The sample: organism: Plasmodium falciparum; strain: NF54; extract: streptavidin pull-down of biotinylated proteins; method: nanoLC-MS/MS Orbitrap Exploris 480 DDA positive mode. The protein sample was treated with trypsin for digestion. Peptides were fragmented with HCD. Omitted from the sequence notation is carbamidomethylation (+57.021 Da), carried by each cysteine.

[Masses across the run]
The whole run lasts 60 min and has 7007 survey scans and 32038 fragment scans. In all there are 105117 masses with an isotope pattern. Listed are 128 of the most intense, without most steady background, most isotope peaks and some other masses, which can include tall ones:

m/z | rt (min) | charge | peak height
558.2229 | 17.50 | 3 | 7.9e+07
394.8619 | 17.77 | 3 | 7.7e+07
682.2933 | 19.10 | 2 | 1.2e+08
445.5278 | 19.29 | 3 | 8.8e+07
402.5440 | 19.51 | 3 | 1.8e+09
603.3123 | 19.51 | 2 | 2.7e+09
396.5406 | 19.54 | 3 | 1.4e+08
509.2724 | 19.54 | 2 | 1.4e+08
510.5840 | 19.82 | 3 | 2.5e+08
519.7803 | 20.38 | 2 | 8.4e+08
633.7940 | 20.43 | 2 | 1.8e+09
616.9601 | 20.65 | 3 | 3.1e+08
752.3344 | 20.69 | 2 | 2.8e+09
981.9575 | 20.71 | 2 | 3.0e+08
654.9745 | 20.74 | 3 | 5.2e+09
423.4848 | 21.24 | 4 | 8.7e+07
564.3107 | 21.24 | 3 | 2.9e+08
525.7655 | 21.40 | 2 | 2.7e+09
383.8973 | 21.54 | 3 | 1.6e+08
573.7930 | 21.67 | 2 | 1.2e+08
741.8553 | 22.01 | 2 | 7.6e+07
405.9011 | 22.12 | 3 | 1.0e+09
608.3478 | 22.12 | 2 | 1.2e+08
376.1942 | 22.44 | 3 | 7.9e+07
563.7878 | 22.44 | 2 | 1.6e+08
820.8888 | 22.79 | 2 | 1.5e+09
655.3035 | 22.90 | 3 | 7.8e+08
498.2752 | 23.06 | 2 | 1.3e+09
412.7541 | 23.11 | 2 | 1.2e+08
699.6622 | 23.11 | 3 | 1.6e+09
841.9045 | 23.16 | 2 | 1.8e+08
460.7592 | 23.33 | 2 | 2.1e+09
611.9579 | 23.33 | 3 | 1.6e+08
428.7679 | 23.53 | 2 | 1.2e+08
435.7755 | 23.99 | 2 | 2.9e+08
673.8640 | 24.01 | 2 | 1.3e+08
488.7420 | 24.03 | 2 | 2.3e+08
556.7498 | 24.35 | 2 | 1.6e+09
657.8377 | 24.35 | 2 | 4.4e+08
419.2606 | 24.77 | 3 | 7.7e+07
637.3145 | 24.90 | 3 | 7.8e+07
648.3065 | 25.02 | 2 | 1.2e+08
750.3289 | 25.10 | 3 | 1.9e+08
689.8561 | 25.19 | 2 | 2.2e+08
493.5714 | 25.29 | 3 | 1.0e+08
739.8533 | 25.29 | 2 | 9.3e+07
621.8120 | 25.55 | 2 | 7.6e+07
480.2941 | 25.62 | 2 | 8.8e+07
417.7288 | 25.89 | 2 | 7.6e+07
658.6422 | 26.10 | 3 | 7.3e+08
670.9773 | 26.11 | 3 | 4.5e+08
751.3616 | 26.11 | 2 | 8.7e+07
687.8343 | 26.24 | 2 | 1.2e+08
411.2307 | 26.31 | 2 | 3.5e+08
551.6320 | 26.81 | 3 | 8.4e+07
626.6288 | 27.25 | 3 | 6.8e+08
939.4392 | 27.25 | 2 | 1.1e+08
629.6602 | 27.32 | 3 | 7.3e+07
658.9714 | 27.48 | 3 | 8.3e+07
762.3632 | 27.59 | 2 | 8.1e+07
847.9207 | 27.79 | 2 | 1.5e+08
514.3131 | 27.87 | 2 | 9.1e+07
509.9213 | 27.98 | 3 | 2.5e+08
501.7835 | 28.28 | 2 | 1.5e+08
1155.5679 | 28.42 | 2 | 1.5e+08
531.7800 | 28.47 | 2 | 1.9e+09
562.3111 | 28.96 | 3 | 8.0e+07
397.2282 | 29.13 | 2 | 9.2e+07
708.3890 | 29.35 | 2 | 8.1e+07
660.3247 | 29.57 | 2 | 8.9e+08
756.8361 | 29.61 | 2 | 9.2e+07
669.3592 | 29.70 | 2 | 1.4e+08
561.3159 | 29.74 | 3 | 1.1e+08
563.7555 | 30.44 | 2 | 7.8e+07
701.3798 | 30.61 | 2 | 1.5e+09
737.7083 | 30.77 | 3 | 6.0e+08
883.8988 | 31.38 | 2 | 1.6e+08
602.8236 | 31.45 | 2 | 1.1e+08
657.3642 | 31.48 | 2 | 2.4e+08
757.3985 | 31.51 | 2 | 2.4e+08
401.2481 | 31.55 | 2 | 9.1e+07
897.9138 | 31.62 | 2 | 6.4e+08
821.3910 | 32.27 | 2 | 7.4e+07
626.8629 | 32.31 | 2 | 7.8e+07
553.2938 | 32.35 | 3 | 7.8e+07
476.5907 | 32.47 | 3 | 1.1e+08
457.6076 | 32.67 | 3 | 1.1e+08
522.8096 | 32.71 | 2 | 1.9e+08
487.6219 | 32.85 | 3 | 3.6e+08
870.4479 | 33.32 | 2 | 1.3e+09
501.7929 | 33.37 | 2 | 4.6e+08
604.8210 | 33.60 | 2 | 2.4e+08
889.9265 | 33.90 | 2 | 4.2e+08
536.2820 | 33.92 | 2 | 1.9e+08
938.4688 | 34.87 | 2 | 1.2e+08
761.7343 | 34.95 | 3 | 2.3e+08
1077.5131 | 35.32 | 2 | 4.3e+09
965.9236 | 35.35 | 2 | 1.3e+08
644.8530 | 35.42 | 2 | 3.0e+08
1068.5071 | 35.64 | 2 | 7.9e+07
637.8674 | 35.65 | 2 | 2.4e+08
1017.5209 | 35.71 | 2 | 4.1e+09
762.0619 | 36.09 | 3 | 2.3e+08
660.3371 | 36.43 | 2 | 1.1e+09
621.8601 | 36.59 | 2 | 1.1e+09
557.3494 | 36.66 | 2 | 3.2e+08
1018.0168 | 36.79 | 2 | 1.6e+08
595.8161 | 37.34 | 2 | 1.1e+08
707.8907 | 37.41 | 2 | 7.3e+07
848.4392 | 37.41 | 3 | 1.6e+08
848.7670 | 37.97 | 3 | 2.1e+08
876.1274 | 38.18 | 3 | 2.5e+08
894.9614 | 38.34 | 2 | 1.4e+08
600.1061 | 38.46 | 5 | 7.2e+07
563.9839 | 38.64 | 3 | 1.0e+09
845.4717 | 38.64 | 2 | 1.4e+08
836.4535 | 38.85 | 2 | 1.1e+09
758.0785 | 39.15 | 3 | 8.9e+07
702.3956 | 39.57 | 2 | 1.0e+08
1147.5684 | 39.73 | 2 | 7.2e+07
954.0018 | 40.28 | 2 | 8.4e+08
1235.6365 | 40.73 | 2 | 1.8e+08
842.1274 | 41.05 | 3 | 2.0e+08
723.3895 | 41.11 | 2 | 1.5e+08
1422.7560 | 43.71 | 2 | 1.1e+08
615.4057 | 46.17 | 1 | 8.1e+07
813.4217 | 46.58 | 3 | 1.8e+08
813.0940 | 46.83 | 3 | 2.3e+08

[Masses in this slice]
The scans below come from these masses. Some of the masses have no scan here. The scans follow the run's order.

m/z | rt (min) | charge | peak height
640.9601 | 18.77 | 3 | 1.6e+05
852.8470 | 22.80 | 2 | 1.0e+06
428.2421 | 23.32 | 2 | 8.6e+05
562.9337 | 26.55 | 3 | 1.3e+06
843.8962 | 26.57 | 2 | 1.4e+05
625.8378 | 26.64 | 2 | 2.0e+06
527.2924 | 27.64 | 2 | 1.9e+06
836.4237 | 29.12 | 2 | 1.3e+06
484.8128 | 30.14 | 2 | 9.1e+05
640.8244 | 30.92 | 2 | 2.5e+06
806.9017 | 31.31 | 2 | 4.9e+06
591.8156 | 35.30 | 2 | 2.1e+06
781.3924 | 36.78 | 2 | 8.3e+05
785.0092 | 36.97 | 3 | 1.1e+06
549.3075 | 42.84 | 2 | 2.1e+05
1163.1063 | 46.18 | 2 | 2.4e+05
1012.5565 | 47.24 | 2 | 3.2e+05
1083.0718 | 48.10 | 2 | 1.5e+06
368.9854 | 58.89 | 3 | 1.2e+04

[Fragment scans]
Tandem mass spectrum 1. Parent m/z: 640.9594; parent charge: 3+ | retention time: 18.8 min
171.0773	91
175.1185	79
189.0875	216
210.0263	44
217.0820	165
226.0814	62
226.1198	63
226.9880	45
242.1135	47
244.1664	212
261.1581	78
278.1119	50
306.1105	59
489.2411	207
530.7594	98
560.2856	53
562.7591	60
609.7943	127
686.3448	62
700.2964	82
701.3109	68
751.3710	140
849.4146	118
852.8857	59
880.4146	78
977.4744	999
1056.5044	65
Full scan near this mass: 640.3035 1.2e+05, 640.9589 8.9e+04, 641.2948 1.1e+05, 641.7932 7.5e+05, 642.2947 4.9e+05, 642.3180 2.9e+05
What each peak is: no assignments
Proposed sequence: unknown

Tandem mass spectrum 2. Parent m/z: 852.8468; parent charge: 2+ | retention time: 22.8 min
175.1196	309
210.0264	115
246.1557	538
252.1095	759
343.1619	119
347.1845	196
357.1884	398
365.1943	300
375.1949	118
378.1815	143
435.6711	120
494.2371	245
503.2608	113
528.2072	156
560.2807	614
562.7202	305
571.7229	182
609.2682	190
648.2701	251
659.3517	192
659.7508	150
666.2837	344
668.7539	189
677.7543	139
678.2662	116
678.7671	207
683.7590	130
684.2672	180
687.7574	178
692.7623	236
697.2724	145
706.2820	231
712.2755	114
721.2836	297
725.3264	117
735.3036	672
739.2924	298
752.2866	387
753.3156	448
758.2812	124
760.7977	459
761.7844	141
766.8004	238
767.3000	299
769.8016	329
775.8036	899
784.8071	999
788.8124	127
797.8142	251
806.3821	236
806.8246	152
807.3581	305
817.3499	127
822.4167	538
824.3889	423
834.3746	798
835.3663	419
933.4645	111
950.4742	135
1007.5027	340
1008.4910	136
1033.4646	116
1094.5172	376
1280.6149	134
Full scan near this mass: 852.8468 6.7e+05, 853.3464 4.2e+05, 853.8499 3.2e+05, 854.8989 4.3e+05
What each peak is: no assignments
Proposed sequence: no confident match

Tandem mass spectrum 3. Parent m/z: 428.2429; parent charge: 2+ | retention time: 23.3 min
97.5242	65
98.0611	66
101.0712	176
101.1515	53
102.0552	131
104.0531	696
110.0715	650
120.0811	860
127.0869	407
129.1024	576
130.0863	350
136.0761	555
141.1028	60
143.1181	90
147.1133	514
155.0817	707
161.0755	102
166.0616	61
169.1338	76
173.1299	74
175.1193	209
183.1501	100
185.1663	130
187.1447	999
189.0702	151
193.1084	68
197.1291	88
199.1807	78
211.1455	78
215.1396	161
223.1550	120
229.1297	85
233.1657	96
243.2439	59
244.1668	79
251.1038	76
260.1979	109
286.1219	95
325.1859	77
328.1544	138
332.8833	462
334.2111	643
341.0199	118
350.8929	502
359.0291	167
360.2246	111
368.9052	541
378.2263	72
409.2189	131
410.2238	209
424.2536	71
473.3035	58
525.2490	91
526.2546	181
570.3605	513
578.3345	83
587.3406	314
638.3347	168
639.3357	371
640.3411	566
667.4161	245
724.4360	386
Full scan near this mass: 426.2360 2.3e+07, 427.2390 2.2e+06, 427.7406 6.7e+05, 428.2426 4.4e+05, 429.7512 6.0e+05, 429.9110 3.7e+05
What each peak is:
104.0531,imm. M
334.2111,y6^2
129.1024,y1-18
147.1133,y1
570.3605,y5
724.4360,y7
130.0863,y1-17
667.4161,y6
189.0702,b2
360.2246,y3
161.0755,a2
286.1219,b3
325.1859,PIN internal
424.2536,PINV internal
473.3035,y4
Proposed sequence: MGPPINVK
Confidence: 0.99

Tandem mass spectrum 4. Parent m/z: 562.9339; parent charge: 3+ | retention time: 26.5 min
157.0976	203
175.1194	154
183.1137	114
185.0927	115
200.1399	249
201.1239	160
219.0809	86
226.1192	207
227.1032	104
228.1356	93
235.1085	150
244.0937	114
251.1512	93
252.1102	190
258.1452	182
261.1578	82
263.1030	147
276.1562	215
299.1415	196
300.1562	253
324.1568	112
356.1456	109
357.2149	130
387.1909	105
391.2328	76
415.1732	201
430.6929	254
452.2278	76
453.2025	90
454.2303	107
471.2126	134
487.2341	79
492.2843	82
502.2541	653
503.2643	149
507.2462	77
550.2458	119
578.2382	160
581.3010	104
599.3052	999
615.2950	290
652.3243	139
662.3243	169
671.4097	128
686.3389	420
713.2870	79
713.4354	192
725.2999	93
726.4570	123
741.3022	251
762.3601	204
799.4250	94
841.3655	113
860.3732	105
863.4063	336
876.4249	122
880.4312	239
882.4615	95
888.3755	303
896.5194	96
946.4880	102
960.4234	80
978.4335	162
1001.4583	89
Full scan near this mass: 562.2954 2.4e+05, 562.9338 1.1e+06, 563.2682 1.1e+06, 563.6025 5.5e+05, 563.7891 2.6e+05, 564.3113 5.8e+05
What each peak is:
599.3052,y5
502.2541,y4
686.3389,y6
888.3755,b6
615.2950,y10-17^2
300.1562,y5^2
741.3022,b5
276.1562,y2
762.3601,y12^2
157.0976,SP-28 internal
415.1732,YNH internal
299.1415,a2
252.1102,NH internal
258.1452,y2-18
201.1239,LS internal
578.2382,b4
550.2458,a4
185.0927,SP internal
183.1137,LS-18 internal
324.1568,PPE internal
356.1456,PEE internal
860.3732,a6
387.1909,y3-18
227.1032,PE internal
581.3010,y5-18
946.4880,y8
799.4250,y7
453.2025,PPEE internal
1001.4583,b7
Proposed sequence: YYNHYFLSPPEEK
Confidence: 0.99

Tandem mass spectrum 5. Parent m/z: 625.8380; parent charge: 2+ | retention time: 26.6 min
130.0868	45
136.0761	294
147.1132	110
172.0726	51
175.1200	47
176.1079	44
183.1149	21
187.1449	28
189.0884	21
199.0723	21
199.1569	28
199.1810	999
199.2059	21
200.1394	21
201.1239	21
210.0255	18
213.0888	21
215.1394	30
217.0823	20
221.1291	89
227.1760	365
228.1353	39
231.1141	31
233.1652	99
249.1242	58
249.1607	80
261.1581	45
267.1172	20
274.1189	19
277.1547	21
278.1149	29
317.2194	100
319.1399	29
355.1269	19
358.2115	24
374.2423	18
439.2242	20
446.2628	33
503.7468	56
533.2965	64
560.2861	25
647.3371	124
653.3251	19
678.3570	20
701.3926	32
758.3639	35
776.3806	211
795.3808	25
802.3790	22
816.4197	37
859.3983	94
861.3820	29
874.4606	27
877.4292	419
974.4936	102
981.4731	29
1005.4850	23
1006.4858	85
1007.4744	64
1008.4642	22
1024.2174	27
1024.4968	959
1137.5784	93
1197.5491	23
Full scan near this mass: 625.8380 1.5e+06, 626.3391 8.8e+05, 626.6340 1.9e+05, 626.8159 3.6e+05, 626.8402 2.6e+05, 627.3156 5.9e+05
What each peak is:
199.1810,a2
1024.4968,y9
877.4292,y8
227.1760,b2
776.3806,y7
647.3371,y6
147.1132,y1
317.2194,y3
233.1652,IF-28 internal
1137.5784,y10
221.1291,FT-28 internal
1006.4858,y9-18
533.2965,y5
1007.4744,y9-17
249.1242,FT internal
503.7468,y9-18^2
261.1581,IF internal
130.0868,y1-17
758.3639,y7-18
446.2628,y4
231.1141,FT-18 internal
560.2861,y10-18^2
199.0723,SE-18 internal
189.0884,SE-28 internal
217.0823,SE internal
374.2423,b3
Proposed sequence: IIFTENSEGLK
Confidence: 0.99

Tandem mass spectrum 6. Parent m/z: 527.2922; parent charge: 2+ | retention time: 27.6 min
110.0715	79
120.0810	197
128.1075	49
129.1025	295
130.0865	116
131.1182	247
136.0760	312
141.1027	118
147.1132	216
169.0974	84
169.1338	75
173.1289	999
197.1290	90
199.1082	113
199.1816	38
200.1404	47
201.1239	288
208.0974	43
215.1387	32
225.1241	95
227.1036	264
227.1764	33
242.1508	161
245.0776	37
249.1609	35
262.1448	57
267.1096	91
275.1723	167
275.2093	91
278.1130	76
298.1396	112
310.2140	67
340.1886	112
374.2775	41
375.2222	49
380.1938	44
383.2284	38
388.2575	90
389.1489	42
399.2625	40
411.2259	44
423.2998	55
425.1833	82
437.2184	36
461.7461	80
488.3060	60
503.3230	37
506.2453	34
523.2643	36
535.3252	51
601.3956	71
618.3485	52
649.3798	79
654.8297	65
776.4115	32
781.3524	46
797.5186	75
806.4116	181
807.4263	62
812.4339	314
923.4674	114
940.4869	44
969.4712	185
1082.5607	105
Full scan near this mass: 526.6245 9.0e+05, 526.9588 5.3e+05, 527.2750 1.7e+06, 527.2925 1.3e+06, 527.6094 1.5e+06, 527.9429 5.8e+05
What each peak is:
812.4339,y7
136.0760,imm. Y
129.1025,y1-18
201.1239,y2-17
147.1132,y1
120.0810,imm. F
275.1723,y3
242.1508,b2
130.0865,y1-17
923.4674,y8-17
225.1241,b2-17
388.2575,y4
425.1833,YNF internal
535.3252,y5
200.1404,y2-18
940.4869,y8
Proposed sequence: LQYNFIGAK
Confidence: 0.99

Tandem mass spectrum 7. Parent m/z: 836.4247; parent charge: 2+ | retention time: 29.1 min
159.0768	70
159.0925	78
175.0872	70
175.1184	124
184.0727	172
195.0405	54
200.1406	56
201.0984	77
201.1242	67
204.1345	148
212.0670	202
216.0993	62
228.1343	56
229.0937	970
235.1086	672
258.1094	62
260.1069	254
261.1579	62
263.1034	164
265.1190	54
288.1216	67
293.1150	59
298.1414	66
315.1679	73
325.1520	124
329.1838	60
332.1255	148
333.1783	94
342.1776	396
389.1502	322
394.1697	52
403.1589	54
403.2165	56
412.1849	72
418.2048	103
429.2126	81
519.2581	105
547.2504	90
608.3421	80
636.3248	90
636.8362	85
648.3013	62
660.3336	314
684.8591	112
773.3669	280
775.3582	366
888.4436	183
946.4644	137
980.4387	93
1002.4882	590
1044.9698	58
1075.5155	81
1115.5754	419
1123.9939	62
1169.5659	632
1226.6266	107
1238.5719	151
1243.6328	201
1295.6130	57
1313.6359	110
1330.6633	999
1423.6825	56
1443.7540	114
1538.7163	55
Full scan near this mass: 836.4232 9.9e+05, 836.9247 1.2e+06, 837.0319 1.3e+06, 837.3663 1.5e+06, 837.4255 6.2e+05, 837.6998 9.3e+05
What each peak is:
1330.6633,y11
229.0937,b2
1002.4882,y8
1115.5754,y9
342.1776,b3
775.3582,y6
660.3336,y5
212.0670,b2-17
1243.6328,y10
888.4436,y7
175.1184,y1
325.1520,b3-17
1443.7540,y12
1313.6359,y11-17
418.2048,y3
547.2504,y4
429.2126,b4
201.0984,a2
315.1679,NIS internal
412.1849,b4-17
201.1242,IS internal
216.0993,SQ internal
329.1838,ISQ internal
228.1343,NI internal
200.1406,NI-28 internal
Proposed sequence: NNISQLNIDLENER
Confidence: 0.99
Apparently also in the isolation window: DFSAEYEEDGKYEGLQEWEGK/3 at m/z 837.03, with y2 204.1345, b2 263.1034, y3 333.1783, y4 519.2581, y5 648.3013, y8 946.4644, y9 1075.5155, y10 1238.5719, y12 1423.6825, y13 1538.7163

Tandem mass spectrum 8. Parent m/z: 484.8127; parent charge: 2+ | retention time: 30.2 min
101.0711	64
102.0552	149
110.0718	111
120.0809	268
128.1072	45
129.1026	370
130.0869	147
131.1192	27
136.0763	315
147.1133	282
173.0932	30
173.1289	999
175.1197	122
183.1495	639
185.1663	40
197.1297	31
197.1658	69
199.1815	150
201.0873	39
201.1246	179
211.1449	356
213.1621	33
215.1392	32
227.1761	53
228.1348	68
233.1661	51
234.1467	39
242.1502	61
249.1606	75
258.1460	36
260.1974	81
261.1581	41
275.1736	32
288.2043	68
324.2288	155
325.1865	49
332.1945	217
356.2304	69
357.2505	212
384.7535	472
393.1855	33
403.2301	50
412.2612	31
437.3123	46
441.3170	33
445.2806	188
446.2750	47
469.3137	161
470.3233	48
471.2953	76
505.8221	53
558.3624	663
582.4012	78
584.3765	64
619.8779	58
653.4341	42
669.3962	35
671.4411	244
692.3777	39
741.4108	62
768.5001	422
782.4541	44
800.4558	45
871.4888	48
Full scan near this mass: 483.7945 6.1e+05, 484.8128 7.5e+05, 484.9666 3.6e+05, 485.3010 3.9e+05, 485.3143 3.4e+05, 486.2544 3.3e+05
What each peak is:
173.1289,a2
558.3624,y5
183.1495,IP-28 internal
384.7535,y7^2
768.5001,y7
129.1026,y1-18
211.1449,IP internal
147.1133,y1
671.4411,y6
332.1945,y3
445.2806,y4
201.1246,b2
324.2288,IPI internal
199.1815,II-28 internal
130.0869,y1-17
101.0711,imm. Q
227.1761,II internal
437.3123,IPII internal
258.1460,y2-17
275.1736,y2
Proposed sequence: SIPIIIGQK
Confidence: 0.99

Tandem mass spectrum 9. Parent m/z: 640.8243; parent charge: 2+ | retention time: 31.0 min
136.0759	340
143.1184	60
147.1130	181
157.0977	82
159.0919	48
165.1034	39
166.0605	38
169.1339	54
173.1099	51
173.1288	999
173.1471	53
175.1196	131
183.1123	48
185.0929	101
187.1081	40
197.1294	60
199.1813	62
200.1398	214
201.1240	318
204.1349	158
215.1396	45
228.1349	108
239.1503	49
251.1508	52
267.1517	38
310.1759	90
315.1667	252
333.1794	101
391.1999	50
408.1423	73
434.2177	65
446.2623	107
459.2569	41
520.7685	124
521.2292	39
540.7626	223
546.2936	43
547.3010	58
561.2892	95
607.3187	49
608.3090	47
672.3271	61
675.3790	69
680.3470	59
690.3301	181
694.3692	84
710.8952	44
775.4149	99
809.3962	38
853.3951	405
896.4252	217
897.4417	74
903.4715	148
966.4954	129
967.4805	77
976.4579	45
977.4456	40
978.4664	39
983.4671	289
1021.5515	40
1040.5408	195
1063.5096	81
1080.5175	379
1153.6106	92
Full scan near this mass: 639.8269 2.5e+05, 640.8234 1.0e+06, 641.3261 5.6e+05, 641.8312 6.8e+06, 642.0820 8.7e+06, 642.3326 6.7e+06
What each peak is:
173.1288,a2
853.3951,y7
1080.5175,y9
136.0759,imm. Y
201.1240,b2
315.1667,b3
540.7626,y9^2
200.1398,LN-28 internal
690.3301,y6
147.1130,y1
204.1349,y2
228.1349,LN internal
446.2623,y4
333.1794,y3
561.2892,y5
408.1423,YED internal
672.3271,y6-18
391.1999,NLY internal
183.1123,b2-18
187.1081,y2-17
521.2292,LYED internal
Proposed sequence: SLNLYEDLEGK
Confidence: 0.99

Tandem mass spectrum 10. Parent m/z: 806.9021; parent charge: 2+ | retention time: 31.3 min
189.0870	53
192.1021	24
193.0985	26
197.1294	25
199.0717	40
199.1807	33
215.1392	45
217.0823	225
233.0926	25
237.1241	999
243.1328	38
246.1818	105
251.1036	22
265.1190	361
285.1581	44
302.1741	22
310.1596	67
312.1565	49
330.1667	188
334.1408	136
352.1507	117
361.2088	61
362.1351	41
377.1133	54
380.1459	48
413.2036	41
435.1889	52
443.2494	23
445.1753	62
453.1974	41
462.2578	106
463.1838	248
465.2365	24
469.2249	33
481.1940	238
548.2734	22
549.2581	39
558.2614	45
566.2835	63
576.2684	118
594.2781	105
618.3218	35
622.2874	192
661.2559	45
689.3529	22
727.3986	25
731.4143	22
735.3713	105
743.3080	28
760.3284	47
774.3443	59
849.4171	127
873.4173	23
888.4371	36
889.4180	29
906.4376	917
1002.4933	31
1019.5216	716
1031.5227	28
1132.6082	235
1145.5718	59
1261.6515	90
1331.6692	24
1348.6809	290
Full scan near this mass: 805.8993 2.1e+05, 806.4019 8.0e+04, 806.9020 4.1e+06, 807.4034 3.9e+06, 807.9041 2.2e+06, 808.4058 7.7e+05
What each peak is:
237.1241,a2
906.4376,y8
1019.5216,y9
265.1190,b2
1348.6809,y12
463.1838,b4-18
481.1940,b4
1132.6082,y10
217.0823,SE internal
622.2874,y5
330.1667,SEI internal
334.1408,b3-18
849.4171,y7
576.2684,b5-18
352.1507,b3
462.2578,y4
594.2781,b5
246.1818,y2
735.3713,y6
1261.6515,y11
566.2835,a5
361.2088,y3
377.1133,CTD internal
189.0870,SE-28 internal
312.1565,SEI-18 internal
380.1459,YSE internal
215.1392,EI-28 internal
285.1581,IGN internal
453.1974,a4
362.1351,YSE-18 internal
199.0717,SE-18 internal
243.1328,EI internal
1002.4933,y9-17
889.4180,y8-17
233.0926,YS-18 internal
443.2494,SEII internal
251.1036,YS internal
689.3529,b6-18
Proposed sequence: TYSEIIGNLCTDVK
Confidence: 0.99

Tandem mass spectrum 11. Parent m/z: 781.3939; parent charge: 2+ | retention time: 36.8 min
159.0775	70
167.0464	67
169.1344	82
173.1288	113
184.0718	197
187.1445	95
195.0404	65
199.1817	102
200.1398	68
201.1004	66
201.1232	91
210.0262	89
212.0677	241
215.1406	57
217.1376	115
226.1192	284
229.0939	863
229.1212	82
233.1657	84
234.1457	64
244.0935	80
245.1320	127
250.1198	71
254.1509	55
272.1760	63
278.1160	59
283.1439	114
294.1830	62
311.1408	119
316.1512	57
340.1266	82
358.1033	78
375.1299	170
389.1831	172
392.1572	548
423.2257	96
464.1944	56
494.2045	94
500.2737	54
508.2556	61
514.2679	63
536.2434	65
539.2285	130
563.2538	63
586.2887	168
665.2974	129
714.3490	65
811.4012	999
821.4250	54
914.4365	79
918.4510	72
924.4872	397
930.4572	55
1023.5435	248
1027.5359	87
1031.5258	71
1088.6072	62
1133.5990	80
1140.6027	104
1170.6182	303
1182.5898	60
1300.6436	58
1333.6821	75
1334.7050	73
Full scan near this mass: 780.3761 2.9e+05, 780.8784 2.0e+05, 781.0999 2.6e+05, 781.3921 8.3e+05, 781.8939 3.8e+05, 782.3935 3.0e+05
What each peak is:
811.4012,y6
229.0939,b2
392.1572,b3
924.4872,y7
1170.6182,y9
226.1192,PQ internal
1023.5435,y8
212.0677,b2-17
389.1831,PQY internal
375.1299,b3-17
586.2887,y4
539.2285,b4
665.2974,PQYFE internal
311.1408,YF internal
283.1439,YF-28 internal
423.2257,y3
1333.6821,y10
250.1198,NY-28 internal
201.1004,a2
714.3490,y5
278.1160,NY internal
Proposed sequence: NNYFVLPQYFEK
Confidence: 0.99

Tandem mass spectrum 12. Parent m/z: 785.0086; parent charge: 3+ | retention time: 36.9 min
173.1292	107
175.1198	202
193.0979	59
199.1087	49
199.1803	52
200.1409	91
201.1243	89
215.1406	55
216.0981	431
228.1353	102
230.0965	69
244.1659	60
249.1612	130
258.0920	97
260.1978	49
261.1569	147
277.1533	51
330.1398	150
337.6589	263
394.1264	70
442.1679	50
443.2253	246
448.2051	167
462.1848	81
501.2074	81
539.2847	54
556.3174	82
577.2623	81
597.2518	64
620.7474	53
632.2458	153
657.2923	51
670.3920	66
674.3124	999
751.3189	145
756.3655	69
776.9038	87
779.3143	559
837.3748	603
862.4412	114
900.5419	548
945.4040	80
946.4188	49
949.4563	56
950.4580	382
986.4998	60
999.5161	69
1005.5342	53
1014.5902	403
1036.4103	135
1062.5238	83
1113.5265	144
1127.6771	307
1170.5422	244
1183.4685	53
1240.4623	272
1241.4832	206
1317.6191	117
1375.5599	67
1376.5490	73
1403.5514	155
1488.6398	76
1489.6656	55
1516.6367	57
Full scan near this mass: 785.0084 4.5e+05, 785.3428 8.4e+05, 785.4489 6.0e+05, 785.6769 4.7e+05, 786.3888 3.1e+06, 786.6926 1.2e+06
What each peak is:
674.3124,y6
837.3748,y7
779.3143,b6
216.0981,y4-17^2
950.4580,y8
337.6589,y6^2
1170.5422,y10
175.1198,y1
1403.5514,b11
632.2458,b5
751.3189,a6
1113.5265,y9
249.1612,YL-28 internal
1317.6191,y11
258.0920,PC internal
462.1848,PCFG internal
577.2623,y5
501.2074,b4
1488.6398,a12
230.0965,PC-28 internal
1375.5599,a11
1516.6367,b12
620.7474,b10^2
1183.4685,b9
277.1533,YL internal
Proposed sequence: DRNDMFPCFGYLYPEGTDR
Confidence: 0.99
Apparently also in the isolation window: NTNLLNPTDITIIK/2 at m/z 785.45, with y2 260.1978, b3 330.1398, b4 443.2253, y8 900.5419, y9 1014.5902

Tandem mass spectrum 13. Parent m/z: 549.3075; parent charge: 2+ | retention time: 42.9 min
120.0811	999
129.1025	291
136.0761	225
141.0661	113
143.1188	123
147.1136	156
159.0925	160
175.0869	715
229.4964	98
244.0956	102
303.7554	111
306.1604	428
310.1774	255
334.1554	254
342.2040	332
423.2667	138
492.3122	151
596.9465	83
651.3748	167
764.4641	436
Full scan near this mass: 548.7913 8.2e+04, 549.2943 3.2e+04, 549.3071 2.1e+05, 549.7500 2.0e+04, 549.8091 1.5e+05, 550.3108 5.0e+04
What each peak is:
120.0811,imm. F
764.4641,y6
306.1604,a2
342.2040,LLD internal
129.1025,y1-18
310.1774,y2
334.1554,b2
136.0761,imm. Y
651.3748,y5
159.0925,imm. W
147.1136,y1
423.2667,y3
Proposed sequence: FWLLDIYK
Confidence: 0.99

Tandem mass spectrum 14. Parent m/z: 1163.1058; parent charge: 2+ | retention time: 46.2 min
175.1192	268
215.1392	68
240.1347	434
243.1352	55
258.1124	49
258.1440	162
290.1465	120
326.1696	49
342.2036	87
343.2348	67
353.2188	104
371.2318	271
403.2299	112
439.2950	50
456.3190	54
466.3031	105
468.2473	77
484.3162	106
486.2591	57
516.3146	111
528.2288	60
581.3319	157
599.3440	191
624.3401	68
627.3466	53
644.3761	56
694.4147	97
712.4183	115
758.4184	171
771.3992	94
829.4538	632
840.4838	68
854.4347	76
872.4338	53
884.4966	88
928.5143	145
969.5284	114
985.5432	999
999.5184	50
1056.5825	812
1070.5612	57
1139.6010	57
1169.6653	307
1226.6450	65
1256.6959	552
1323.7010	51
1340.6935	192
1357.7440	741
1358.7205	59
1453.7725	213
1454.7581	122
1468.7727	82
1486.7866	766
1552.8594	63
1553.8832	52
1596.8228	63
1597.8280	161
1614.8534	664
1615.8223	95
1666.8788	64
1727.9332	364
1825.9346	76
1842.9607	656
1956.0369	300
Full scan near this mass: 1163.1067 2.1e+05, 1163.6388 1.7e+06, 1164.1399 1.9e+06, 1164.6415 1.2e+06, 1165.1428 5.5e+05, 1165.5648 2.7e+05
What each peak is:
1453.7725,y12
1340.6935,y11
771.3992,y6
884.4966,y7
854.4347,b8-18
215.1392,a2
624.3401,y5
1226.6450,y10
1666.8788,y14
1552.8594,y13
528.2288,b5-18
243.1352,b2
872.4338,b8
999.5184,y8
326.1696,b3-18
Proposed sequence: ELTSDLNVLNNLDLFNYSIK
Confidence: 0.90
Apparently also in the isolation window: GTVLLDLQETSLAGVANQLLDR/2 at m/z 1163.64, with y1 175.1192, b3 258.1440, y2 290.1465, b4 371.2318, y3 403.2299, b5 484.3162, y4 516.3146, b6 599.3440, y5 644.3761, y6 758.4184, y7 829.4538, b8 840.4838, b9 969.5284, y9 985.5432, y10 1056.5825, y11 1169.6653, y12 1256.6959, y13 1357.7440, y14 1486.7866, y15 1614.8534, y16 1727.9332, y17 1842.9607, y18 1956.0369

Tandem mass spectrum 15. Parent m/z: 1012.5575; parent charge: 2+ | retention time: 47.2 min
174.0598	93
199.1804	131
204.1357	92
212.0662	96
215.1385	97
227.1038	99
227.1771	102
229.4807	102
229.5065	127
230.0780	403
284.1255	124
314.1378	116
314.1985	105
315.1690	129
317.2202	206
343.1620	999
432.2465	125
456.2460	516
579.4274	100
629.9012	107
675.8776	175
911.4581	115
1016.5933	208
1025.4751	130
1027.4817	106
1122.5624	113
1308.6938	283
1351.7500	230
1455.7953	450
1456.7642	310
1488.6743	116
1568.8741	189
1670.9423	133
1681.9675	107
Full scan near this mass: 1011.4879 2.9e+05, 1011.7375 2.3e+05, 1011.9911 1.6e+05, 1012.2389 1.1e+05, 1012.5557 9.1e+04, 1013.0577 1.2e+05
What each peak is:
343.1620,b3
456.2460,b4
1455.7953,y13
230.0780,b2
1308.6938,y12
1016.5933,y10
317.2202,y3
1568.8741,y14
199.1804,IL-28 internal
315.1690,a3
432.2465,y4
1681.9675,y15
227.1771,IL internal
215.1385,TL internal
212.0662,b2-18
Proposed sequence: NDILIFYEGSTLLIDGIK
Confidence: 0.90

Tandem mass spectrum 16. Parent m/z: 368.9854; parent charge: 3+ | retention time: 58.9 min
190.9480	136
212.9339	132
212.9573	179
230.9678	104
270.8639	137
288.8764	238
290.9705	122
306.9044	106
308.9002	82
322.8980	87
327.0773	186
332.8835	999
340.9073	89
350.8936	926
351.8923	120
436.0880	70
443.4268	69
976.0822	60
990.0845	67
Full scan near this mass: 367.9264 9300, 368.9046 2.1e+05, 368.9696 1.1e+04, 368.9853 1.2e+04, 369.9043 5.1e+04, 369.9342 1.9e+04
What each peak is: no assignments
Proposed sequence: none found

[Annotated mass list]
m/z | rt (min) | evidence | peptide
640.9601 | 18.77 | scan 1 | unlabelled
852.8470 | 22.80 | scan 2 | unlabelled
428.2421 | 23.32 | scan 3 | MGPPINVK
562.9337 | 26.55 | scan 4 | YYNHYFLSPPEEK
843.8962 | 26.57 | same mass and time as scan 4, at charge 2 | YYNHYFLSPPEEK
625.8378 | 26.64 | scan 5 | IIFTENSEGLK
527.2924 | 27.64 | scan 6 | LQYNFIGAK
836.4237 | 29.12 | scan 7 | NNISQLNIDLENER
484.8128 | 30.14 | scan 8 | SIPIIIGQK
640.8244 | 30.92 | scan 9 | SLNLYEDLEGK
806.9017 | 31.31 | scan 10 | TYSEIIGNLCTDVK
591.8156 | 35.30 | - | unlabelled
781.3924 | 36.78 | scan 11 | NNYFVLPQYFEK
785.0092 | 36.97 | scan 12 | DRNDMFPCFGYLYPEGTDR
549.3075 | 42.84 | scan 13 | FWLLDIYK
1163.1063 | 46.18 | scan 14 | ELTSDLNVLNNLDLFNYSIK
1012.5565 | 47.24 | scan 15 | NDILIFYEGSTLLIDGIK
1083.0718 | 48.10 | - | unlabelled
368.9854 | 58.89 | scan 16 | unlabelled